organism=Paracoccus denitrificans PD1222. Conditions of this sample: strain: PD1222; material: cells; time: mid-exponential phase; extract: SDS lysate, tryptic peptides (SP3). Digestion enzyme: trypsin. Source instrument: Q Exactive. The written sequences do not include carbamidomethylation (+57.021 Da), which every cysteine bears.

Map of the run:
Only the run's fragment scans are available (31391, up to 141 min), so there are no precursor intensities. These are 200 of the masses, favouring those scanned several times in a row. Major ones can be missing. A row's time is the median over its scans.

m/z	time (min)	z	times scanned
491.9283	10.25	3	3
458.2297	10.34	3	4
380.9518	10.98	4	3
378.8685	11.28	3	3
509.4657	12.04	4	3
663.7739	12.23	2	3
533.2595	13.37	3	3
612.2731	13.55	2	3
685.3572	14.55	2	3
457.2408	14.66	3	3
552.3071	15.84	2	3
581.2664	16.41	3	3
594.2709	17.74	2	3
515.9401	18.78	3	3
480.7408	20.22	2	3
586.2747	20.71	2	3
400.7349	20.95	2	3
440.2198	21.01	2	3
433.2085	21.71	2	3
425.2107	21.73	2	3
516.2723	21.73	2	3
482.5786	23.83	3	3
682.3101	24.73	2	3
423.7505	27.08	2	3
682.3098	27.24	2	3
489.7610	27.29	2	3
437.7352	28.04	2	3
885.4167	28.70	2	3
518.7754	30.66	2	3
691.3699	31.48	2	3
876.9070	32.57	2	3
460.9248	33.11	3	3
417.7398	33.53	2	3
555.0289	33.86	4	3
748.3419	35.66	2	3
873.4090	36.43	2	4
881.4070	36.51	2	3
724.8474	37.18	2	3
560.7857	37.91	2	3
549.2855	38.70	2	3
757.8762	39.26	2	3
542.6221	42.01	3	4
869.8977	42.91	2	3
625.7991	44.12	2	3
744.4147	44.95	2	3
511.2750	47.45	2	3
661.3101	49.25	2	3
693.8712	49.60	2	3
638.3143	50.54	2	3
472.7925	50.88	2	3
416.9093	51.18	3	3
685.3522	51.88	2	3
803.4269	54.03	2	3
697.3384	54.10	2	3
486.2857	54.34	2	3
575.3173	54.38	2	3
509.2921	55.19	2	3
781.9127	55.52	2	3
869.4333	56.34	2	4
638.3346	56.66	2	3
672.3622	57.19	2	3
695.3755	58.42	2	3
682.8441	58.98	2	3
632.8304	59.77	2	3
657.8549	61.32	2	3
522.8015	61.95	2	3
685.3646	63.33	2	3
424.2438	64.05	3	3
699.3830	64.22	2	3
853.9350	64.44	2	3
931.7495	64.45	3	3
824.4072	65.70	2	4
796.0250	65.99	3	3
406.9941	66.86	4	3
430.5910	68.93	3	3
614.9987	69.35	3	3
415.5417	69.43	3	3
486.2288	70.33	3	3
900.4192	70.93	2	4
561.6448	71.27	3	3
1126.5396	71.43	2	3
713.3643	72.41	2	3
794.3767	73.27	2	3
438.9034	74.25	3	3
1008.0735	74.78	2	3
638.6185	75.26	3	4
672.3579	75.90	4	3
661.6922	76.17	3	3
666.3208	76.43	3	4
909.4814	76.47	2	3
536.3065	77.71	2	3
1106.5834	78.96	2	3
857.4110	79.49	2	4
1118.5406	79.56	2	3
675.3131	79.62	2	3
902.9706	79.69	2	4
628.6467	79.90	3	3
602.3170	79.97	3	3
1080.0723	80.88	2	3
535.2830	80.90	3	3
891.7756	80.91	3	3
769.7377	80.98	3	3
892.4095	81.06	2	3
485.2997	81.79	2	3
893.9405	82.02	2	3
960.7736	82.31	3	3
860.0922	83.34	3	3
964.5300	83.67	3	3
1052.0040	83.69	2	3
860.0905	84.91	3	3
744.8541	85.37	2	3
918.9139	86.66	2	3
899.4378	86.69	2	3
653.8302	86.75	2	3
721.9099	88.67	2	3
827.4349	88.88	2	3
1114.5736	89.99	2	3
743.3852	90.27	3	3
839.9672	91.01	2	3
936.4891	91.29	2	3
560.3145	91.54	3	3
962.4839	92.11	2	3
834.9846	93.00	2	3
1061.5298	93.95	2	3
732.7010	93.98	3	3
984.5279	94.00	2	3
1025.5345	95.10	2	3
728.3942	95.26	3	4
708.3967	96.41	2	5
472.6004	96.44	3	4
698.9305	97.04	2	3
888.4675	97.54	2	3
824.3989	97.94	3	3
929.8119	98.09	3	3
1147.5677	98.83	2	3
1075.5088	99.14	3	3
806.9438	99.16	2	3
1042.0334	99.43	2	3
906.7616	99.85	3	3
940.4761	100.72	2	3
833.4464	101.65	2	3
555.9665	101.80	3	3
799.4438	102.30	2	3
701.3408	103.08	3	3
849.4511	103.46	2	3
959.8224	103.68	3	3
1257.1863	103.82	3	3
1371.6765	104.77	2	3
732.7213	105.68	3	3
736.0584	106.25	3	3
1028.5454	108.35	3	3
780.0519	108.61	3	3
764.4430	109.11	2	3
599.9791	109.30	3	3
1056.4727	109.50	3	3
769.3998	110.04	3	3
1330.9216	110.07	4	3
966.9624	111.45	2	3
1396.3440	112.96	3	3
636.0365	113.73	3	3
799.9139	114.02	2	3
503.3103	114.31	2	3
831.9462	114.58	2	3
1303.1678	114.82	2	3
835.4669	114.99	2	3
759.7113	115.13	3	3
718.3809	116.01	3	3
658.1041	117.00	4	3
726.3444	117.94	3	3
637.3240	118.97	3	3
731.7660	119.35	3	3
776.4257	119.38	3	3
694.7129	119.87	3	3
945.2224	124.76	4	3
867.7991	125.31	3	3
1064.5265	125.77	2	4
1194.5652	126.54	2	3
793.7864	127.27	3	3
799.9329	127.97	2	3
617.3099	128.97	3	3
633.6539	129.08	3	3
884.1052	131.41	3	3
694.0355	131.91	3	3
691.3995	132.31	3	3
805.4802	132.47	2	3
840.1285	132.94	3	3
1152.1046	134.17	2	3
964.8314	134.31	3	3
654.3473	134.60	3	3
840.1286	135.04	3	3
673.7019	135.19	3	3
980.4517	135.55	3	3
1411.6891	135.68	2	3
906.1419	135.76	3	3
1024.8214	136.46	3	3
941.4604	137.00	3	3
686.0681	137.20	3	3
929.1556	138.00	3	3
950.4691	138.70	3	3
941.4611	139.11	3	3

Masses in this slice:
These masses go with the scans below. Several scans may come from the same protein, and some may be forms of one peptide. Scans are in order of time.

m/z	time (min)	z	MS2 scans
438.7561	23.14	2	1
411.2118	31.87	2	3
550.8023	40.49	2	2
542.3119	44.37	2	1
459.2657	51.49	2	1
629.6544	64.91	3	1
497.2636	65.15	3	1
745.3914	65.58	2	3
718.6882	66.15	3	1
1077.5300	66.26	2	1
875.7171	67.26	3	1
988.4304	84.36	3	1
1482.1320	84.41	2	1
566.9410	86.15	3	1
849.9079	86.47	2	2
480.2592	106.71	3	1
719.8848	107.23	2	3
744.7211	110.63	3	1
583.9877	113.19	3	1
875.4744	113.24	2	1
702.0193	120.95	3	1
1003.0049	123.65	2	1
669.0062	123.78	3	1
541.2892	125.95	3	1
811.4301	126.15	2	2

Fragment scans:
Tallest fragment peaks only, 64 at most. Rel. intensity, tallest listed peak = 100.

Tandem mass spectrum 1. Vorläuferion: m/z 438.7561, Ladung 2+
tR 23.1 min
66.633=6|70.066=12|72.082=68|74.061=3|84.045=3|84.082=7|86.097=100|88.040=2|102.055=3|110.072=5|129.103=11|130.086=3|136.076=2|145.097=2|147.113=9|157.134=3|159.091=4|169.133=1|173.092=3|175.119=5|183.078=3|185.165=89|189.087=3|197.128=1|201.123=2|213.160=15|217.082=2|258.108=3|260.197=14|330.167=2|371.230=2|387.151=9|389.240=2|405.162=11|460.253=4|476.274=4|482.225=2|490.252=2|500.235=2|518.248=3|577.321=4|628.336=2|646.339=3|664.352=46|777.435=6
Peak assignments: 72.082 (immonium V), 74.061 (immonium T), 84.045 (immonium E-18), 84.082 (immonium K-17), 86.097 (immonium L/I), 102.055 (immonium E), 129.103 (y1-18), 130.086 (y1-17), 147.113 (y1), 185.165 (a2), 189.087 (internal ST), 201.123 (internal IS), 213.160 (b2), 217.082 (internal SE), 260.197 (y2), 330.167 (internal SEI), 371.230 (y3-18), 389.240 (y3), 405.162 (internal STSE), 476.274 (y4), 577.321 (y5), 646.339 (y6-18), 664.352 (y6), 777.435 (y7)
Call: VISTSEIK
Probability correct: 0.99

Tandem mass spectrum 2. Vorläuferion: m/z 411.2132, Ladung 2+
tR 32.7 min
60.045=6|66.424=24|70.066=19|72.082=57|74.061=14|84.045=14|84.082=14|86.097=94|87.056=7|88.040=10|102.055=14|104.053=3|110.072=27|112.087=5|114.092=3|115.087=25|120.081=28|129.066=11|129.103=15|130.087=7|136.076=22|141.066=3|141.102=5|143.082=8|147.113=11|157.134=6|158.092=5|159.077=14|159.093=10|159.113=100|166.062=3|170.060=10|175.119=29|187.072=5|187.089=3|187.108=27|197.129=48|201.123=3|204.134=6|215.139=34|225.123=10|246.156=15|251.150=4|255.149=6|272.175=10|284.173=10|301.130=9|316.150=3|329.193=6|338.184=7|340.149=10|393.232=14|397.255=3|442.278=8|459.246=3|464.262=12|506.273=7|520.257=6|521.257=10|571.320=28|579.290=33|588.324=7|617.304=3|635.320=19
Peak assignments: 84.045 (immonium E-18), 86.097 (immonium L/I), 88.040 (immonium D), 102.055 (a1), 112.087 (immonium R-17), 120.081 (immonium F), 158.092 (y1-17), 175.119 (y1), 215.139 (a2), 225.123 (b2-18), 246.156 (y2), 340.149 (b3-18), 464.262 (y4), 579.290 (y5)
Call: EIDAFAR
Probability correct: 0.75
Lower-ranked matches: SVELAM(ox)R, probability 0.20
Different peptides fit this precursor.

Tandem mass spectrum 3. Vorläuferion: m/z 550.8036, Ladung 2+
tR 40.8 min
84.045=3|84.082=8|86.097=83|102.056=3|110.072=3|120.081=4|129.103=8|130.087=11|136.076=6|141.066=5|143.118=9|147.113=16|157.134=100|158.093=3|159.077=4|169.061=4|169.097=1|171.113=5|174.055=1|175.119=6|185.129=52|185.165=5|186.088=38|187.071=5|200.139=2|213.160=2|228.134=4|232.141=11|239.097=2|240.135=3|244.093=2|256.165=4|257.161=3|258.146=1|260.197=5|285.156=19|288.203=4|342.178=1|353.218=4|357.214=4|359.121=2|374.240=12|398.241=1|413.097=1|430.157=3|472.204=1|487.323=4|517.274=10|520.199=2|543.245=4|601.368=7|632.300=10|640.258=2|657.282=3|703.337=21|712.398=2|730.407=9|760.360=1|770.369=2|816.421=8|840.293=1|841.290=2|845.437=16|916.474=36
Peak assignments: 84.045 (immonium E-18), 84.082 (immonium K-17), 86.097 (immonium L/I), 102.056 (immonium E), 129.103 (y1-18), 130.087 (y1-17), 147.113 (y1), 157.134 (a2), 159.077 (internal AD-28), 185.129 (b2), 187.071 (internal AD), 200.139 (internal NI-28), 228.134 (internal NI), 244.093 (internal EN), 256.165 (b3), 260.197 (y2), 342.178 (internal NIN), 357.214 (y3-17), 359.121 (internal DEN), 374.240 (y3), 430.157 (internal ADEN), 472.204 (internal DENI), 487.323 (y4), 601.368 (y5), 712.398 (y6-18), 730.407 (y6), 845.437 (y7), 916.474 (y8)
Call: ALADENINIK
Probability correct: 0.99

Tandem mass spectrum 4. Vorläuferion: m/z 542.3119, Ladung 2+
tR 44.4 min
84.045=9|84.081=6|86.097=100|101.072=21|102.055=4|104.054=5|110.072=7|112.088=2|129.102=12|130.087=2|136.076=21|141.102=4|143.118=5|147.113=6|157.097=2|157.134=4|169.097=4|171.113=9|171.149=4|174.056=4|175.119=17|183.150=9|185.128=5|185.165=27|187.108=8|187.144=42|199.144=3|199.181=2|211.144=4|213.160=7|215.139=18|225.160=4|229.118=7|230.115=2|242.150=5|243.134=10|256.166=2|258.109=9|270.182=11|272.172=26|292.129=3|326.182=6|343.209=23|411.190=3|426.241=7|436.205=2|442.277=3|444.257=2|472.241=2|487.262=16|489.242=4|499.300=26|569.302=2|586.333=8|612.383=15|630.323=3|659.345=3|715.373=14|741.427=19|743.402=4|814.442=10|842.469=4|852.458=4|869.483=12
Peak assignments: 84.045 (immonium E-18), 86.097 (immonium L/I), 101.072 (immonium Q), 102.055 (immonium E), 112.088 (immonium R-17), 129.102 (internal GV-28), 141.102 (internal PA-28), 143.118 (internal LG-28), 157.097 (internal GV), 169.097 (internal PA), 171.113 (internal LG), 175.119 (y1), 187.144 (a2), 215.139 (b2), 230.115 (internal QE-28), 242.150 (internal LQ), 243.134 (internal EL), 258.109 (internal QE), 270.182 (internal LGV), 326.182 (y3-17), 343.209 (y3), 426.241 (y8-18^2), 442.277 (y4), 472.241 (b4), 499.300 (y5), 612.383 (y6), 852.458 (y8-17), 869.483 (y8)
Call: TLQELGVPAR
Probability correct: 0.99

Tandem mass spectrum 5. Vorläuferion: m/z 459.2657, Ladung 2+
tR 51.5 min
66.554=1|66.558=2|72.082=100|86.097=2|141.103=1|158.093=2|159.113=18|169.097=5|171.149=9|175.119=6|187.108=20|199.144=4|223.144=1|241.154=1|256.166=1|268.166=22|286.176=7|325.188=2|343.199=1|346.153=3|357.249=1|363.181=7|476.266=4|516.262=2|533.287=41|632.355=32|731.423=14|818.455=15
Peak assignments: 72.082 (immonium V), 86.097 (immonium L/I), 158.093 (y1-17), 159.113 (a2), 169.097 (b2-18), 171.149 (internal VV-28), 175.119 (y1), 187.108 (b2), 199.144 (internal VV), 256.166 (internal VVG), 268.166 (b3-18), 286.176 (b3), 343.199 (internal SVVG), 346.153 (y3-17), 363.181 (y3), 476.266 (y4), 516.262 (y5-17), 533.287 (y5), 632.355 (y6), 731.423 (y7), 818.455 (y8)
Call: VSVVGIGMR
Probability correct: 0.99

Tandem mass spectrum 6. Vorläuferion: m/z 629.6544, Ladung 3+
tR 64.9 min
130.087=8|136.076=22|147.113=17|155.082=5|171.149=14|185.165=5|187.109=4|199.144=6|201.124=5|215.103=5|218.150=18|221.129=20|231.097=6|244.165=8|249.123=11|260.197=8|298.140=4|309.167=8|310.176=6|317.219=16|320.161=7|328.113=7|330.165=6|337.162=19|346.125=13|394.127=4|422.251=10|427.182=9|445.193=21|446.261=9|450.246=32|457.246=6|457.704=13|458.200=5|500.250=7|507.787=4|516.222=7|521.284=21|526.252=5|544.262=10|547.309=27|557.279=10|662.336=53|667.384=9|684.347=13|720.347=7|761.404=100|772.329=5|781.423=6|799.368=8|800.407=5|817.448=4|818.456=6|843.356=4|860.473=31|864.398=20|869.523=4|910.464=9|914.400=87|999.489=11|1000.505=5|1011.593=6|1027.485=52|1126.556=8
Peak assignments: 130.087 (y1-17), 136.076 (immonium Y), 147.113 (y1), 171.149 (internal VV-28), 187.109 (internal VD-28), 199.144 (internal VV), 201.124 (y2-17), 215.103 (internal VD), 218.150 (y2), 231.097 (internal TE), 309.167 (a4), 317.219 (y3), 328.113 (internal DTE-18), 330.165 (internal TEV), 337.162 (b4), 346.125 (internal DTE), 394.127 (internal YDD), 422.251 (a5), 445.193 (internal VDTE), 446.261 (y4), 450.246 (b5), 457.704 (b9^2), 521.284 (b6), 547.309 (y5), 662.336 (y6), 684.347 (b7), 761.404 (y7), 799.368 (b8), 860.473 (y8), 914.400 (b9), 999.489 (a10), 1027.485 (b10), 1126.556 (b11)
Call: AAGHIAYDDLVVDTEVAK
Probability correct: 0.99

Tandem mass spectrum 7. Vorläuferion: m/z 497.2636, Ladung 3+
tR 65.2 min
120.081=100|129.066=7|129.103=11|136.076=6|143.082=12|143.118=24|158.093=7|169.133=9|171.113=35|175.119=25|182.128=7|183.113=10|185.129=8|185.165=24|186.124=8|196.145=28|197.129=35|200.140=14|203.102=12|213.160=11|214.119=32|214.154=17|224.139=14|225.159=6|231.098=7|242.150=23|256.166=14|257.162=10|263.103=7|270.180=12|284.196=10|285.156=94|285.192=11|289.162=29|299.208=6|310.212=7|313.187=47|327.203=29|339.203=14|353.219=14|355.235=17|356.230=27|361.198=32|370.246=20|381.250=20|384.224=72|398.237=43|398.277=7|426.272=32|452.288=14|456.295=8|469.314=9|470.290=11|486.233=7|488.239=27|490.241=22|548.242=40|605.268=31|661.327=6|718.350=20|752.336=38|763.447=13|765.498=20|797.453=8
Peak assignments: 120.081 (immonium F), 143.118 (a2), 158.093 (y1-17), 171.113 (b2), 175.119 (y1), 270.180 (b3), 289.162 (y2), 327.203 (internal VVAG), 488.239 (y9-18^2), 548.242 (y5), 661.327 (y6), 718.350 (y7)
Call: VAVVAGFQGLGSDNR
Probability correct: 0.99

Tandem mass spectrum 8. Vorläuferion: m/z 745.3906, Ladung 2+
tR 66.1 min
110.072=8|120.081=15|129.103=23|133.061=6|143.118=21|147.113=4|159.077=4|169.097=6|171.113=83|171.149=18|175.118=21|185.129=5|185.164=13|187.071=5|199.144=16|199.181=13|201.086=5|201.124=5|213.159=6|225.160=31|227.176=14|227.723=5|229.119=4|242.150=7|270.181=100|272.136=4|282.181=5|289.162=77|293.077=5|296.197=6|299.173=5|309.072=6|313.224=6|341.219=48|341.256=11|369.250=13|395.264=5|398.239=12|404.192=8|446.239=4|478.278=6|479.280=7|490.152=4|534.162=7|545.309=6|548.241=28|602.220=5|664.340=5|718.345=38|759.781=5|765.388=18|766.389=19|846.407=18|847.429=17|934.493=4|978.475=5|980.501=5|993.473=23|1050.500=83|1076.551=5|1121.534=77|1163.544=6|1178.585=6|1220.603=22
The same neutral mass as scan 7, at another charge. Shared peaks include scan 7's b2, b3, y1, y2, y5 and y7.
Peak assignments: 120.081 (immonium F), 143.118 (a2), 171.113 (b2), 171.149 (internal VV-28), 175.118 (y1), 199.144 (internal VV), 270.181 (b3), 272.136 (y2-17), 289.162 (y2), 299.173 (internal QGL), 341.219 (internal AVVA), 341.256 (a4), 369.250 (b4), 404.192 (y3), 446.239 (internal FQGL), 548.241 (y5), 718.345 (y7), 846.407 (y8), 993.473 (y9), 1050.500 (y10), 1121.534 (y11), 1220.603 (y12)
Call: VAVVAGFQGLGSDNR
Probability correct: 0.99

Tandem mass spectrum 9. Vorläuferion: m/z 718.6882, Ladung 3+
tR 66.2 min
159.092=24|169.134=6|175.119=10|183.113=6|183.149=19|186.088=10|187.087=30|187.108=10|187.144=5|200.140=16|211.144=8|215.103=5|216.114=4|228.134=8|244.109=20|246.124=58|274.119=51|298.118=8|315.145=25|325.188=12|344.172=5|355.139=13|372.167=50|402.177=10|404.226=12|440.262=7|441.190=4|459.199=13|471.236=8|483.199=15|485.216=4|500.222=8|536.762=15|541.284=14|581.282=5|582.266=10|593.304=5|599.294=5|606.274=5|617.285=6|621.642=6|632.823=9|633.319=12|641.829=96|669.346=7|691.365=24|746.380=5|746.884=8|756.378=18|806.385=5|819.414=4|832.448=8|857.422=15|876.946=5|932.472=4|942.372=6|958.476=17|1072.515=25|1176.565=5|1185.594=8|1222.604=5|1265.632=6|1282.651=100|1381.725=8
Peak assignments: 159.092 (immonium W), 175.119 (y1), 183.149 (internal PI-28), 186.088 (internal QG), 200.140 (internal QV-28), 211.144 (internal PI), 216.114 (internal GW-28), 228.134 (internal QV), 244.109 (internal GW), 246.124 (a2), 274.119 (b2), 315.145 (internal WQ), 325.188 (internal QVP), 372.167 (internal WQG), 402.177 (b3), 404.226 (y4), 441.190 (b4-18), 459.199 (b4), 471.236 (internal GWQV), 536.762 (y10^2), 541.284 (y5), 593.304 (y11^2), 632.823 (y12-18^2), 633.319 (y12-17^2), 641.829 (y12^2), 669.346 (y6), 691.365 (y13^2), 746.380 (y14-18^2), 746.884 (y14-17^2), 756.378 (y7), 857.422 (y8), 876.946 (y16^2), 958.476 (y9), 1072.515 (y10), 1185.594 (y11), 1265.632 (y12-17), 1282.651 (y12), 1381.725 (y13)
Call: SWQGWQVPINTTSQHSAAR
Probability correct: 0.99

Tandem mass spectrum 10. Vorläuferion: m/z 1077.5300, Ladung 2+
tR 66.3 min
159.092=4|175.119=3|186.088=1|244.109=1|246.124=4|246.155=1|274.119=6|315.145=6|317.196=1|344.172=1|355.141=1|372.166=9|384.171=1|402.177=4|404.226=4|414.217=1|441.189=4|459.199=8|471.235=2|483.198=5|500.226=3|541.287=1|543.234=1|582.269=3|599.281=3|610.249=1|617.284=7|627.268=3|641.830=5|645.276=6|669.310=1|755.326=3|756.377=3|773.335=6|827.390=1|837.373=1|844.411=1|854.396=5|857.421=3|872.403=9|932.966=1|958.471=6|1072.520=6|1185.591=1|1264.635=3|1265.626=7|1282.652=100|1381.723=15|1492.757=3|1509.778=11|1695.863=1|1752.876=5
The same neutral mass as scan 9, at another charge and at about the same time. The peaks in common include scan 9's y7, y8, y9, y10, y11, y12, y12^2 and y13.
Peak assignments: 159.092 (immonium W), 175.119 (y1), 186.088 (internal QG), 244.109 (internal GW), 246.124 (a2), 246.155 (y2), 274.119 (b2), 315.145 (internal WQ), 317.196 (y3), 372.166 (internal WQG), 384.171 (b3-18), 402.177 (b3), 404.226 (y4), 414.217 (internal WQV), 441.189 (b4-18), 459.199 (b4), 471.235 (internal GWQV), 500.226 (internal QGWQ), 541.287 (y5), 617.284 (a5), 627.268 (b5-18), 641.830 (y12^2), 645.276 (b5), 755.326 (b6-18), 756.377 (y7), 773.335 (b6), 844.411 (a7), 854.396 (b7-18), 857.421 (y8), 872.403 (b7), 958.471 (y9), 1072.520 (y10), 1185.591 (y11), 1264.635 (y12-18), 1265.626 (y12-17), 1282.652 (y12), 1381.723 (y13), 1492.757 (y14-17), 1509.778 (y14), 1695.863 (y15), 1752.876 (y16)
Call: SWQGWQVPINTTSQHSAAR
Probability correct: 0.99

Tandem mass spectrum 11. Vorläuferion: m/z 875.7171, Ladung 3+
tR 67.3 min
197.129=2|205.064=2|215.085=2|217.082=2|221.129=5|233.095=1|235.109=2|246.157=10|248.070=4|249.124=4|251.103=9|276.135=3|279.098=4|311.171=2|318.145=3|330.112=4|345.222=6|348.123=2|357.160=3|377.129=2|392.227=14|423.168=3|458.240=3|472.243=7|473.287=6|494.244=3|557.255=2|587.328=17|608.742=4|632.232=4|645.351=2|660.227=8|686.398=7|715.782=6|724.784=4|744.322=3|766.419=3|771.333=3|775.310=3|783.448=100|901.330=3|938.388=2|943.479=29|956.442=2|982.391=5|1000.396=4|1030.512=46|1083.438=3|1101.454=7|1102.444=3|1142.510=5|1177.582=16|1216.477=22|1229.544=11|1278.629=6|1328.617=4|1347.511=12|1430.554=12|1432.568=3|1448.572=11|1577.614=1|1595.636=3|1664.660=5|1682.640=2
Peak assignments: 197.129 (internal PV), 215.085 (internal MT-18), 217.082 (internal TD), 221.129 (internal TF-28), 233.095 (internal MT), 235.109 (internal FS), 246.157 (y2), 248.070 (internal SC), 249.124 (internal TF), 251.103 (a2), 279.098 (b2), 311.171 (internal PVN), 330.112 (internal TDM-18), 345.222 (y3), 348.123 (internal TDM), 357.160 (internal CPV), 392.227 (y7^2), 472.243 (y8^2), 473.287 (y4), 557.255 (internal PGSVTD), 587.328 (y5), 608.742 (b11^2), 632.232 (a5), 660.227 (b5), 686.398 (y6), 715.782 (b13-18^2), 724.784 (b13^2), 766.419 (y7-17), 783.448 (y7), 901.330 (b8), 943.479 (y8), 982.391 (b9-18), 1000.396 (b9), 1030.512 (y9), 1083.438 (b10-18), 1101.454 (b10), 1177.582 (y10), 1216.477 (b11), 1278.629 (y11), 1347.511 (b12), 1430.554 (b13-18), 1448.572 (b13), 1577.614 (b14-18), 1595.636 (b14), 1664.660 (b15-18)
Call: DYEDHPGSVTDMTFSCPVNQVAR
Probability correct: 0.99

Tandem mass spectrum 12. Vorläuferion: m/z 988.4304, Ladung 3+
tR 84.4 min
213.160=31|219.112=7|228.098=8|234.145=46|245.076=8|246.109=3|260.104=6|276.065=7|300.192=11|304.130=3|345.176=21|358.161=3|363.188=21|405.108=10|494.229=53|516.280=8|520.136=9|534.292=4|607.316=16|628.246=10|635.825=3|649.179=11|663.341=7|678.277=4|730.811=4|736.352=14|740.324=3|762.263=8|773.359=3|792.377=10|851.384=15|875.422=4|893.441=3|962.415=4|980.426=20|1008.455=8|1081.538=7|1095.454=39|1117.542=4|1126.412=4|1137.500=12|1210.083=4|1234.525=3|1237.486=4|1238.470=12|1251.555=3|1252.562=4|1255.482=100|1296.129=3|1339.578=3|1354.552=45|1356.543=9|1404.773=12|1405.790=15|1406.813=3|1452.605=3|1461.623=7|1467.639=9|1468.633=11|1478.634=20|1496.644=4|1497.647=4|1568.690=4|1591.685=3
Peak assignments: 213.160 (b2), 228.098 (internal SGT-18), 234.145 (y2), 245.076 (internal DE), 246.109 (internal SGT), 276.065 (internal CD), 300.192 (b3), 345.176 (y3-18), 358.161 (internal DEI), 363.188 (y3), 405.108 (internal CDE), 494.229 (y4), 516.280 (b5-18), 520.136 (internal CDED), 534.292 (b5), 607.316 (y5), 628.246 (y10^2), 663.341 (b6), 736.352 (y6), 792.377 (b7), 851.384 (y7), 875.422 (b8-18), 962.415 (y8-18), 980.426 (y8), 1008.455 (b9), 1095.454 (y9), 1137.500 (b10), 1234.525 (b11-17), 1255.482 (y10), 1354.552 (y11), 1467.639 (y12), 1468.633 (y12 iso1), 1478.634 (b14-18), 1496.644 (b14), 1497.647 (b14 iso1), 1568.690 (y13)
Call: VLSSFEETDENSGTLVCDEDEIMESK
Probability correct: 0.99

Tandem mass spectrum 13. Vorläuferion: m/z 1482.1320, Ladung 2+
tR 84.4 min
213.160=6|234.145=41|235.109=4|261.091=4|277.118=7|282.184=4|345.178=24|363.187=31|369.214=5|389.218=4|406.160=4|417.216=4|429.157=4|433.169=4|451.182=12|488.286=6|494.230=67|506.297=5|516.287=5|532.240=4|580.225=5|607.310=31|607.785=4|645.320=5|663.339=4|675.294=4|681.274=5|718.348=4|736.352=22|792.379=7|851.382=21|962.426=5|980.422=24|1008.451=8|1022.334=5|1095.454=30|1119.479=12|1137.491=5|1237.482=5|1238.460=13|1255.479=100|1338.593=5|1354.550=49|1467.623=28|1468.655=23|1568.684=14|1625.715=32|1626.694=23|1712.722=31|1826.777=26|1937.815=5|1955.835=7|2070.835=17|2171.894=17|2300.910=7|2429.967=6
The same neutral mass as scan 12, in a different charge state and at about the same time. Shared peaks include scan 12's y6, y7, y8, y9, y10, y11, y12 and y13.
Peak assignments: 213.160 (b2), 234.145 (y2), 235.109 (internal SF), 261.091 (internal ME), 277.118 (internal FE), 282.184 (b3-18), 345.178 (y3-18), 363.187 (y3), 369.214 (b4-18), 406.160 (internal FEE), 451.182 (internal SSFE), 494.230 (y4), 516.287 (b5-18), 607.310 (y5), 645.320 (b6-18), 663.339 (b6), 718.348 (y6-18), 736.352 (y6), 792.379 (b7), 851.382 (y7), 962.426 (y8-18), 980.422 (y8), 1008.451 (b9), 1095.454 (y9), 1119.479 (b10-18), 1137.491 (b10), 1237.482 (y10-18), 1238.460 (y10-17), 1255.479 (y10), 1338.593 (b12), 1354.550 (y11), 1467.623 (y12), 1568.684 (y13), 1625.715 (y14), 1712.722 (y15), 1826.777 (y16), 1937.815 (y17-18), 1955.835 (y17), 2070.835 (y18), 2171.894 (y19), 2300.910 (y20), 2429.967 (y21)
Call: VLSSFEETDENSGTLVCDEDEIMESK
Probability correct: 0.99

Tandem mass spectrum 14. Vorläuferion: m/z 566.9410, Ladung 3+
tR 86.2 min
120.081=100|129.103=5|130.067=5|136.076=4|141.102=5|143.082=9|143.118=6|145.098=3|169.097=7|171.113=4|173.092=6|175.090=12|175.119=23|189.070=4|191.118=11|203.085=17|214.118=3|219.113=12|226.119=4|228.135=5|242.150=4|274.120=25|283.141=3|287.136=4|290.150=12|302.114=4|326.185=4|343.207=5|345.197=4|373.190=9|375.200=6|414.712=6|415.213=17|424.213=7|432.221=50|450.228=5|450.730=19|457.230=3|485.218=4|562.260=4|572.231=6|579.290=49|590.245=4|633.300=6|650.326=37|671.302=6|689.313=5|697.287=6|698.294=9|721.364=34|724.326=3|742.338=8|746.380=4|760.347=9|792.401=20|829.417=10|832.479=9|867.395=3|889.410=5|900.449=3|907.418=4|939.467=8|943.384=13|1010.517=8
Peak assignments: 120.081 (immonium F), 143.082 (internal AA), 143.118 (internal AV-28), 145.098 (internal TA-28), 171.113 (internal AV), 173.092 (internal TA), 175.119 (y1), 191.118 (internal AF-28), 214.118 (internal AAA), 219.113 (internal AF), 242.150 (internal AVA), 287.136 (y2-17), 290.150 (y5^2), 375.200 (y3), 432.221 (y4), 562.260 (y5-17), 572.231 (b7-18), 579.290 (y5), 590.245 (b7), 633.300 (y6-17), 650.326 (y6), 671.302 (b8-18), 689.313 (b8), 721.364 (y7), 742.338 (b9-18), 760.347 (b9), 792.401 (y8), 889.410 (b10-18), 907.418 (b10), 939.467 (y9), 1010.517 (y10)
Call: GGSDTTAVAFAAAFGAER
Probability correct: 0.99

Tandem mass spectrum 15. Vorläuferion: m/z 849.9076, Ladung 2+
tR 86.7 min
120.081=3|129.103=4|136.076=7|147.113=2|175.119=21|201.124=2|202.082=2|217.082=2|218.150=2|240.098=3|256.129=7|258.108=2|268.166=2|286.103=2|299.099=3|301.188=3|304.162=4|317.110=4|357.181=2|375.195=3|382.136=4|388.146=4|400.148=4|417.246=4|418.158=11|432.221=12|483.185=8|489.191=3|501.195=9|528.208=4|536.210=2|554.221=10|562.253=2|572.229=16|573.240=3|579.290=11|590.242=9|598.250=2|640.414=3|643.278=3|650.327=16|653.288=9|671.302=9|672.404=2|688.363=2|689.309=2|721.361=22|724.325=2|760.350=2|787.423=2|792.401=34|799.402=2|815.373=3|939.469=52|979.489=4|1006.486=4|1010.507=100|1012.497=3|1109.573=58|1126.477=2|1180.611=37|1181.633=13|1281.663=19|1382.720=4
The same neutral mass as scan 14, at another charge. Shared peaks include scan 14's y3, y4, y5, y6, y7, y8, y9 and y10.
Peak assignments: 120.081 (immonium F), 175.119 (y1), 202.082 (b3), 217.082 (internal DT), 240.098 (internal GAE-18), 258.108 (internal GAE), 299.099 (b4-18), 304.162 (y2), 317.110 (b4), 375.195 (y3), 400.148 (b5-18), 418.158 (b5), 432.221 (y4), 501.195 (b6-18), 572.229 (b7-18), 579.290 (y5), 590.242 (b7), 650.327 (y6), 671.302 (b8-18), 689.309 (b8), 721.361 (y7), 760.350 (b9), 792.401 (y8), 939.469 (y9), 1010.507 (y10), 1109.573 (y11), 1180.611 (y12), 1281.663 (y13), 1382.720 (y14)
Call: GGSDTTAVAFAAAFGAER
Probability correct: 0.99

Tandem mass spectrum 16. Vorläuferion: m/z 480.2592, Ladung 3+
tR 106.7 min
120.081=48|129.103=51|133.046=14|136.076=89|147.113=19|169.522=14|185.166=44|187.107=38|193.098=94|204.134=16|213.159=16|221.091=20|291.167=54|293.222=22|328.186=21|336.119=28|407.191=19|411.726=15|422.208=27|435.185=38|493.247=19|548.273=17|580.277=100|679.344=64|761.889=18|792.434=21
Peak assignments: 129.103 (y1-18), 136.076 (immonium Y), 147.113 (y1), 185.166 (internal VI-28), 187.107 (y2-17), 193.098 (a2), 204.134 (y2), 213.159 (internal VI), 221.091 (b2), 291.167 (y3), 328.186 (internal DVI), 336.119 (b3), 407.191 (a4), 422.208 (y4), 435.185 (b4), 493.247 (y5), 548.273 (b5), 580.277 (y6), 679.344 (y7), 792.434 (y8)
Call: GYDVIVIVSAMSGK
Probability correct: 0.99

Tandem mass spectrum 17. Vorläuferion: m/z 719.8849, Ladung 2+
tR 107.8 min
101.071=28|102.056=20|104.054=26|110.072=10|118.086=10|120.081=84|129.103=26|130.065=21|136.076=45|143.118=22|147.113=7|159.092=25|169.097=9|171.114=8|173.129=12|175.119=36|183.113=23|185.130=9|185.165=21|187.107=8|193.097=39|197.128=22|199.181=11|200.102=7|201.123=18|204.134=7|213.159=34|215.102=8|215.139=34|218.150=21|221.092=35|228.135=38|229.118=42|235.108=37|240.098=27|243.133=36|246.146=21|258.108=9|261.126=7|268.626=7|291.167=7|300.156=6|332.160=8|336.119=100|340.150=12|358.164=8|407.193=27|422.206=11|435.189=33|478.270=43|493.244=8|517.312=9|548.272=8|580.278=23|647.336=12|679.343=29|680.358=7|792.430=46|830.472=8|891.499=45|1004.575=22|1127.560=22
The same neutral mass as scan 16, in a different charge state. The peaks in common include scan 16's y1, y2, y3, y4, y5, y6, y7 and y8.
Peak assignments: 104.054 (immonium M), 129.103 (y1-18), 136.076 (immonium Y), 147.113 (y1), 187.107 (y2-17), 193.097 (a2), 204.134 (y2), 221.092 (b2), 291.167 (y3), 336.119 (b3), 407.193 (a4), 422.206 (y4), 435.189 (b4), 493.244 (y5), 548.272 (b5), 580.278 (y6), 647.336 (b6), 679.343 (y7), 792.430 (y8), 891.499 (y9), 1004.575 (y10)
Call: GYDVIVIVSAMSGK
Probability correct: 0.99

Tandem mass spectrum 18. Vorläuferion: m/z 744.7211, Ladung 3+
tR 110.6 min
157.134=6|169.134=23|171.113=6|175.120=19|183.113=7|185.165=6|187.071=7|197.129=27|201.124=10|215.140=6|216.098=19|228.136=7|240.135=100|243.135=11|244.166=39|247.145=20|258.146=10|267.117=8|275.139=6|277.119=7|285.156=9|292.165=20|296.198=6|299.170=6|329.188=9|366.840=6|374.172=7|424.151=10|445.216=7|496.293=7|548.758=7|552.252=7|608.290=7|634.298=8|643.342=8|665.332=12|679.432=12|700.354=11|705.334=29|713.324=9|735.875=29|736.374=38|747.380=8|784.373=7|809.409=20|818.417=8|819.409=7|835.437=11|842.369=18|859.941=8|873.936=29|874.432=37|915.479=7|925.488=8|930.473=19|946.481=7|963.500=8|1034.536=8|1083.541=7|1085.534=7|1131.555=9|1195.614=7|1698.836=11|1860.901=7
Peak assignments: 244.166 (y2), 275.139 (b2-17), 292.165 (b2), 299.170 (y5-18^2), 374.172 (internal MEL), 424.151 (internal YME), 552.252 (b4), 665.332 (b5), 700.354 (b12^2), 735.875 (b13^2), 736.374 (b6), 809.409 (b14^2), 818.417 (b7-17), 835.437 (b7), 873.936 (b15^2), 874.432 (b15^2 iso1), 930.473 (b16^2), 946.481 (b8-17), 963.500 (b8), 1034.536 (b9), 1085.534 (y9)
Call: KYMELAVQALHDAFELEKP
Probability correct: 0.99

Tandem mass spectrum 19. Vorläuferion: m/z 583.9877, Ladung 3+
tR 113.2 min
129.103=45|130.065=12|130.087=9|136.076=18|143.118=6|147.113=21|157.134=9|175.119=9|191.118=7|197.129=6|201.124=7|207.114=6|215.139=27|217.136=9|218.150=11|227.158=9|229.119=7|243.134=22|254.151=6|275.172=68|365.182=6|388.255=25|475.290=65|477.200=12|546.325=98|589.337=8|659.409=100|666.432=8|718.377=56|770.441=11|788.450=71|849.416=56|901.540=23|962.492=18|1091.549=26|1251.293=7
Peak assignments: 129.103 (y1-18), 130.087 (y1-17), 147.113 (y1), 201.124 (y2-17), 215.139 (internal LE-28), 218.150 (y2), 243.134 (internal LE), 275.172 (y3), 388.255 (y4), 475.290 (y5), 477.200 (internal AFEE), 546.325 (y6), 589.337 (b5), 659.409 (y7), 718.377 (b6), 770.441 (y8-18), 788.450 (y8), 849.416 (b7), 901.540 (y9), 962.492 (b8), 1091.549 (b9)
Call: KIAFEEMLELASLGAK
Probability correct: 0.99

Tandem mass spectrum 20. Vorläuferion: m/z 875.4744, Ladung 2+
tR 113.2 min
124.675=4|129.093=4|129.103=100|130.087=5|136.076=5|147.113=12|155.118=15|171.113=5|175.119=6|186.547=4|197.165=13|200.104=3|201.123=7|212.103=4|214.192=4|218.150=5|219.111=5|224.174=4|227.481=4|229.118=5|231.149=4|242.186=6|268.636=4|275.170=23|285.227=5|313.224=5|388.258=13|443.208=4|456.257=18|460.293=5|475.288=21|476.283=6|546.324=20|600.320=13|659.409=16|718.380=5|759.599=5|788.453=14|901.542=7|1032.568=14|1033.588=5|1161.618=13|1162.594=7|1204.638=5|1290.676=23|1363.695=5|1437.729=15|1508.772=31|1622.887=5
The same neutral mass as scan 19, in a different charge state and at about the same time. Shared peaks include that scan's y2, y3, y4, y5, y6, y7, y8 and y9.
Peak assignments: 129.103 (y1-18), 130.087 (y1-17), 147.113 (y1), 171.113 (internal LG), 201.123 (y2-17), 214.192 (a2), 218.150 (y2), 219.111 (internal AF), 224.174 (b2-18), 242.186 (b2), 275.170 (y3), 285.227 (a3), 313.224 (b3), 388.258 (y4), 460.293 (b4), 475.288 (y5), 546.324 (y6), 659.409 (y7), 718.380 (b6), 788.453 (y8), 901.542 (y9), 1032.568 (y10), 1161.618 (y11), 1204.638 (b10), 1437.729 (y13), 1508.772 (y14)
Call: KIAFEEMLELASLGAK
Probability correct: 0.99

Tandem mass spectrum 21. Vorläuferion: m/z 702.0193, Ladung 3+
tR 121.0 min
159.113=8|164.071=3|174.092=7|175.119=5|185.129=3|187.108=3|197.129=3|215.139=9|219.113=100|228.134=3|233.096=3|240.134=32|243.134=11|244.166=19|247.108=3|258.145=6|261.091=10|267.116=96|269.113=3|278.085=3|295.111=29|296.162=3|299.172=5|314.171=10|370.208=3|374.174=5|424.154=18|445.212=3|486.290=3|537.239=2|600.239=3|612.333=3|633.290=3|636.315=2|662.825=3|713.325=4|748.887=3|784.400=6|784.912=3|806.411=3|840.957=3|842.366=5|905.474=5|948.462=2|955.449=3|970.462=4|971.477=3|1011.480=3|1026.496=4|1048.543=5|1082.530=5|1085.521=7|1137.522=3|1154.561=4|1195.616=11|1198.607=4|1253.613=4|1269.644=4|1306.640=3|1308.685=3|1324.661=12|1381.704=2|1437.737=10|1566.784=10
Against scan 18, the neutral mass is about 128.11 Da lighter. Recurring here: scan 18's y2 and y9. Moved by the same mass, divided by the ion's charge: scan 18's b4 to 424.154 (b3 here), b5 to 537.239 (b4 here), b12^2 to 636.315 (b11^2 here).
Peak assignments: 185.129 (internal LA), 187.108 (y3^2), 215.139 (internal EL-28), 219.113 (internal AF), 228.134 (internal VQ), 233.096 (internal ME-28), 240.134 (internal EK-18), 243.134 (internal EL), 244.166 (y2), 258.145 (internal EK), 261.091 (internal ME), 267.116 (a2), 295.111 (b2), 296.162 (internal ELA-18), 299.172 (y5-18^2), 314.171 (internal ELA), 370.208 (internal AVQA), 374.174 (internal MEL), 424.154 (b3), 445.212 (internal MELA), 486.290 (y4), 537.239 (b4), 636.315 (b11^2), 662.825 (b12-18^2), 748.887 (y13^2), 784.400 (y14^2), 840.957 (y15^2), 905.474 (y16^2), 948.462 (y8), 1085.521 (y9), 1198.607 (y10), 1253.613 (b11-18), 1269.644 (y11), 1324.661 (b12-18)
Call: YMELAVQALHDAFELEKP
Probability correct: 0.99

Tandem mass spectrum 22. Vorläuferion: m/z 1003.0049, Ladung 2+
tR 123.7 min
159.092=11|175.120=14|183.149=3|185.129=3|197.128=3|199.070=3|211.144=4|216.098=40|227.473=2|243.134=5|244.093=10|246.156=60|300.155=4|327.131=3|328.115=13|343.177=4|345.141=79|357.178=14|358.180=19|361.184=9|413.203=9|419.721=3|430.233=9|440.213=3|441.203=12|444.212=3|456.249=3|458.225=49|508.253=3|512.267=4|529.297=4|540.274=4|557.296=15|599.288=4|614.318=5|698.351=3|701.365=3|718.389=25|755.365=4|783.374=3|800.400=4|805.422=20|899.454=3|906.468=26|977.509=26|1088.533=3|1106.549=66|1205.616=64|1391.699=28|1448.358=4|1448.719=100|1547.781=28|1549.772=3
Peak assignments: 159.092 (immonium W), 175.120 (y1), 183.149 (internal PL-28), 199.070 (b2-17), 211.144 (internal PL), 216.098 (b2), 243.134 (internal EL), 244.093 (internal NE), 246.156 (y2), 300.155 (internal VEA), 327.131 (b3-18), 328.115 (b3-17), 343.177 (y3-18), 345.141 (b3), 357.178 (internal NEL), 361.184 (y3), 430.233 (a4), 440.213 (b4-18), 441.203 (b4-17), 456.249 (internal NELV), 458.225 (b4), 508.253 (y4), 529.297 (a5), 557.296 (b5), 614.318 (b6), 701.365 (y6-17), 718.389 (y6), 783.374 (b7-17), 800.400 (b7), 805.422 (y7), 906.468 (y8), 977.509 (y9), 1088.533 (y10-18), 1106.549 (y10), 1205.616 (y11), 1391.699 (y12), 1448.719 (y13), 1547.781 (y14)
Call: TNELVGWVEATSPLFDAR
Probability correct: 0.99

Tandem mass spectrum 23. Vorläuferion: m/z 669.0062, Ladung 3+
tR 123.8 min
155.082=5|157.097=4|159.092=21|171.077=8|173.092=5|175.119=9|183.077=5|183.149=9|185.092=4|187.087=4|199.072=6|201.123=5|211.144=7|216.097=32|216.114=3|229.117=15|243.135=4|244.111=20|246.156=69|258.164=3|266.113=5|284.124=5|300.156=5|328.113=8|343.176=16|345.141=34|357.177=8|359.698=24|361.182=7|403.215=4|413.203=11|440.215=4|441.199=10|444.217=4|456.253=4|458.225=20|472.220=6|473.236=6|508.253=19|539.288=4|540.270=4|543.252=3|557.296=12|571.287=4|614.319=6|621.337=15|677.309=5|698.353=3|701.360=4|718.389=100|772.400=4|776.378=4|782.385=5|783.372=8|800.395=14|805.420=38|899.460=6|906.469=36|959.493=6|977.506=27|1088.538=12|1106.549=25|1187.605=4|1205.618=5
Same neutral mass as scan 22, in a different charge state and at about the same time. Shared peaks include scan 22's y3, y4, y6, y7, y8, y9, y10 and y11.
Peak assignments: 155.082 (internal AT-18), 157.097 (internal VG), 159.092 (immonium W), 173.092 (internal AT), 175.119 (y1), 183.149 (internal PL-28), 185.092 (internal SP), 199.072 (b2-17), 201.123 (internal VE-28), 211.144 (internal PL), 216.097 (b2), 229.117 (internal VE), 243.135 (internal EL), 246.156 (y2), 300.156 (internal VEA), 328.113 (b3-17), 343.176 (y3-18), 345.141 (b3), 357.177 (internal NEL), 359.698 (y6^2), 361.182 (y3), 403.215 (y7^2), 440.215 (b4-18), 441.199 (b4-17), 458.225 (b4), 472.220 (internal GWVE), 473.236 (internal PLFD), 508.253 (y4), 539.288 (b5-18), 540.270 (b5-17), 557.296 (b5), 614.319 (b6), 621.337 (y5), 701.360 (y6-17), 718.389 (y6), 772.400 (a7), 782.385 (b7-18), 783.372 (b7-17), 800.395 (b7), 805.420 (y7), 899.460 (b8), 906.469 (y8), 959.493 (y9-18), 977.506 (y9), 1088.538 (y10-18), 1106.549 (y10), 1187.605 (y11-18), 1205.618 (y11)
Call: TNELVGWVEATSPLFDAR
Probability correct: 0.99

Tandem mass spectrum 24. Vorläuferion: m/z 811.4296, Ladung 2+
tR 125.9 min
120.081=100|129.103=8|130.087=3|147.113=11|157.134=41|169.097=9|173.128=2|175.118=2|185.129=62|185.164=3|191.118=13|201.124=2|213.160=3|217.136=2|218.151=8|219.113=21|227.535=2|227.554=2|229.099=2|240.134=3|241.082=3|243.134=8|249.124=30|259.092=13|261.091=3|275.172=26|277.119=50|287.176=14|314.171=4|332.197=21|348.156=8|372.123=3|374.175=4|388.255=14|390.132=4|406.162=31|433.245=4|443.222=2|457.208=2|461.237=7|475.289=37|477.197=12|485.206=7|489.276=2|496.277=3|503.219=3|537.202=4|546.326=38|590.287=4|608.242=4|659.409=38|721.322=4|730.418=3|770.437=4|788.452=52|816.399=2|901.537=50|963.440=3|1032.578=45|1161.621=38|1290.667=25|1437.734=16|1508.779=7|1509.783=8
Compared with scan 20, the neutral mass is about 128.09 Da lighter. The peaks in common include scan 20's y6, y7, y8, y9, y10, y11, y13 and y14. Shifted by that mass: that scan's b3 to 185.129 (b2 here), b4 to 332.197 (b3 here), b6 to 590.287 (b5 here).
Peak assignments: 120.081 (immonium F), 129.103 (y1-18), 130.087 (y1-17), 147.113 (y1), 157.134 (a2), 185.129 (b2), 191.118 (internal AF-28), 201.124 (y2-17), 218.151 (y2), 219.113 (internal AF), 241.082 (internal EE-18), 243.134 (internal LE), 249.124 (internal FE-28), 259.092 (internal EE), 261.091 (internal EM), 275.172 (y3), 277.119 (internal FE), 314.171 (internal ELA), 332.197 (b3), 348.156 (internal AFE), 372.123 (internal EEM-18), 374.175 (internal EML), 388.255 (y4), 390.132 (internal EEM), 406.162 (internal FEE), 433.245 (a4), 461.237 (b4), 475.289 (y5), 477.197 (internal AFEE), 503.219 (internal EEML), 537.202 (internal FEEM), 546.326 (y6), 590.287 (b5), 659.409 (y7), 721.322 (b6), 770.437 (y8-18), 788.452 (y8), 816.399 (b7-18), 901.537 (y9), 1032.578 (y10), 1161.621 (y11), 1290.667 (y12), 1437.734 (y13), 1508.779 (y14), 1509.783 (y14 iso1)
Call: IAFEEMLELASLGAK
Probability correct: 0.99

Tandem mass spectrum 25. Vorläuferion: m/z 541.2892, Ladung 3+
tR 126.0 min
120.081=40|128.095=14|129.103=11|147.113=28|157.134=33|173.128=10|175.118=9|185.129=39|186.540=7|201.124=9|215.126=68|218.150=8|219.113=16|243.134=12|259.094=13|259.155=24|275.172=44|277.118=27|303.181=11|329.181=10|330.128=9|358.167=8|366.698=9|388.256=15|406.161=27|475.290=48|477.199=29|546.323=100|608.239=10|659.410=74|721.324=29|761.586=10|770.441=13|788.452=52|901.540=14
The same neutral mass as scan 24, in a different charge state and at about the same time. Shared peaks include scan 24's y2, y3, y4, y5, y6, y7, y8 and y9.
Peak assignments: 120.081 (immonium F), 129.103 (y1-18), 147.113 (y1), 157.134 (a2), 185.129 (b2), 201.124 (y2-17), 218.150 (y2), 219.113 (internal AF), 243.134 (internal LE), 259.094 (internal EE), 275.172 (y3), 277.118 (internal FE), 329.181 (internal ASLG), 388.256 (y4), 406.161 (internal FEE), 475.290 (y5), 477.199 (internal AFEE), 546.323 (y6), 659.410 (y7), 721.324 (b6), 770.441 (y8-18), 788.452 (y8), 901.540 (y9)
Call: IAFEEMLELASLGAK
Probability correct: 0.99

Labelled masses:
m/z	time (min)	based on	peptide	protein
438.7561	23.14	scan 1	VISTSEIK	Aspartokinase (A1B0C9)
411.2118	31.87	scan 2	EIDAFAR (uncertain)	-
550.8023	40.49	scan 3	ALADENINIK	Aspartokinase (A1B0C9)
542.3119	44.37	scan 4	TLQELGVPAR	Aspartokinase (A1B0C9)
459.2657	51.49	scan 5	VSVVGIGMR	Aspartokinase (A1B0C9)
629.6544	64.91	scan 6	AAGHIAYDDLVVDTEVAK	Aspartokinase (A1B0C9)
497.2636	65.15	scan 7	VAVVAGFQGLGSDNR	Aspartokinase (A1B0C9)
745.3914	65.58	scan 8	VAVVAGFQGLGSDNR	Aspartokinase (A1B0C9)
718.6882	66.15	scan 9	SWQGWQVPINTTSQHSAAR	Aspartokinase (A1B0C9)
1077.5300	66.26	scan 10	SWQGWQVPINTTSQHSAAR	Aspartokinase (A1B0C9)
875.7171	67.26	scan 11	DYEDHPGSVTDMTFSCPVNQVAR	Aspartokinase (A1B0C9)
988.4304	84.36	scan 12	VLSSFEETDENSGTLVCDEDEIMESK	Aspartokinase (A1B0C9)
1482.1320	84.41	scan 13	VLSSFEETDENSGTLVCDEDEIMESK	Aspartokinase (A1B0C9)
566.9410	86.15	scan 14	GGSDTTAVAFAAAFGAER	Aspartokinase (A1B0C9)
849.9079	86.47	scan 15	GGSDTTAVAFAAAFGAER	Aspartokinase (A1B0C9)
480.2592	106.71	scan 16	GYDVIVIVSAMSGK	Aspartokinase (A1B0C9)
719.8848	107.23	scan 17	GYDVIVIVSAMSGK	Aspartokinase (A1B0C9)
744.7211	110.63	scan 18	KYMELAVQALHDAFELEKP	Aspartokinase (A1B0C9)
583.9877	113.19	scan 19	KIAFEEMLELASLGAK	Aspartokinase (A1B0C9)
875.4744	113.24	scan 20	KIAFEEMLELASLGAK	Aspartokinase (A1B0C9)
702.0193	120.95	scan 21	YMELAVQALHDAFELEKP	Aspartokinase (A1B0C9)
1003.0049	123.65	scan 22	TNELVGWVEATSPLFDAR	Aspartokinase (A1B0C9)
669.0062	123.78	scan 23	TNELVGWVEATSPLFDAR	Aspartokinase (A1B0C9)
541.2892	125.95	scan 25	IAFEEMLELASLGAK	Aspartokinase (A1B0C9)
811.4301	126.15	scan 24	IAFEEMLELASLGAK	Aspartokinase (A1B0C9)

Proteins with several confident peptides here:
- Scans 1, 3, 4, 5, 6, 7, 8, 9, 10, 11, 12, 13, 14, 15, 16, 17, 18, 19, 20, 21, 22, 23, 24 and 25: 16 peptides of Aspartokinase (Pden_0862, A1B0C9). These scans cover residues 33-64, 84-112, 131-145, 152-169, 195-210, 229-254, 305-327, 337-363, 375-392 and 400-418 of its 418 residues.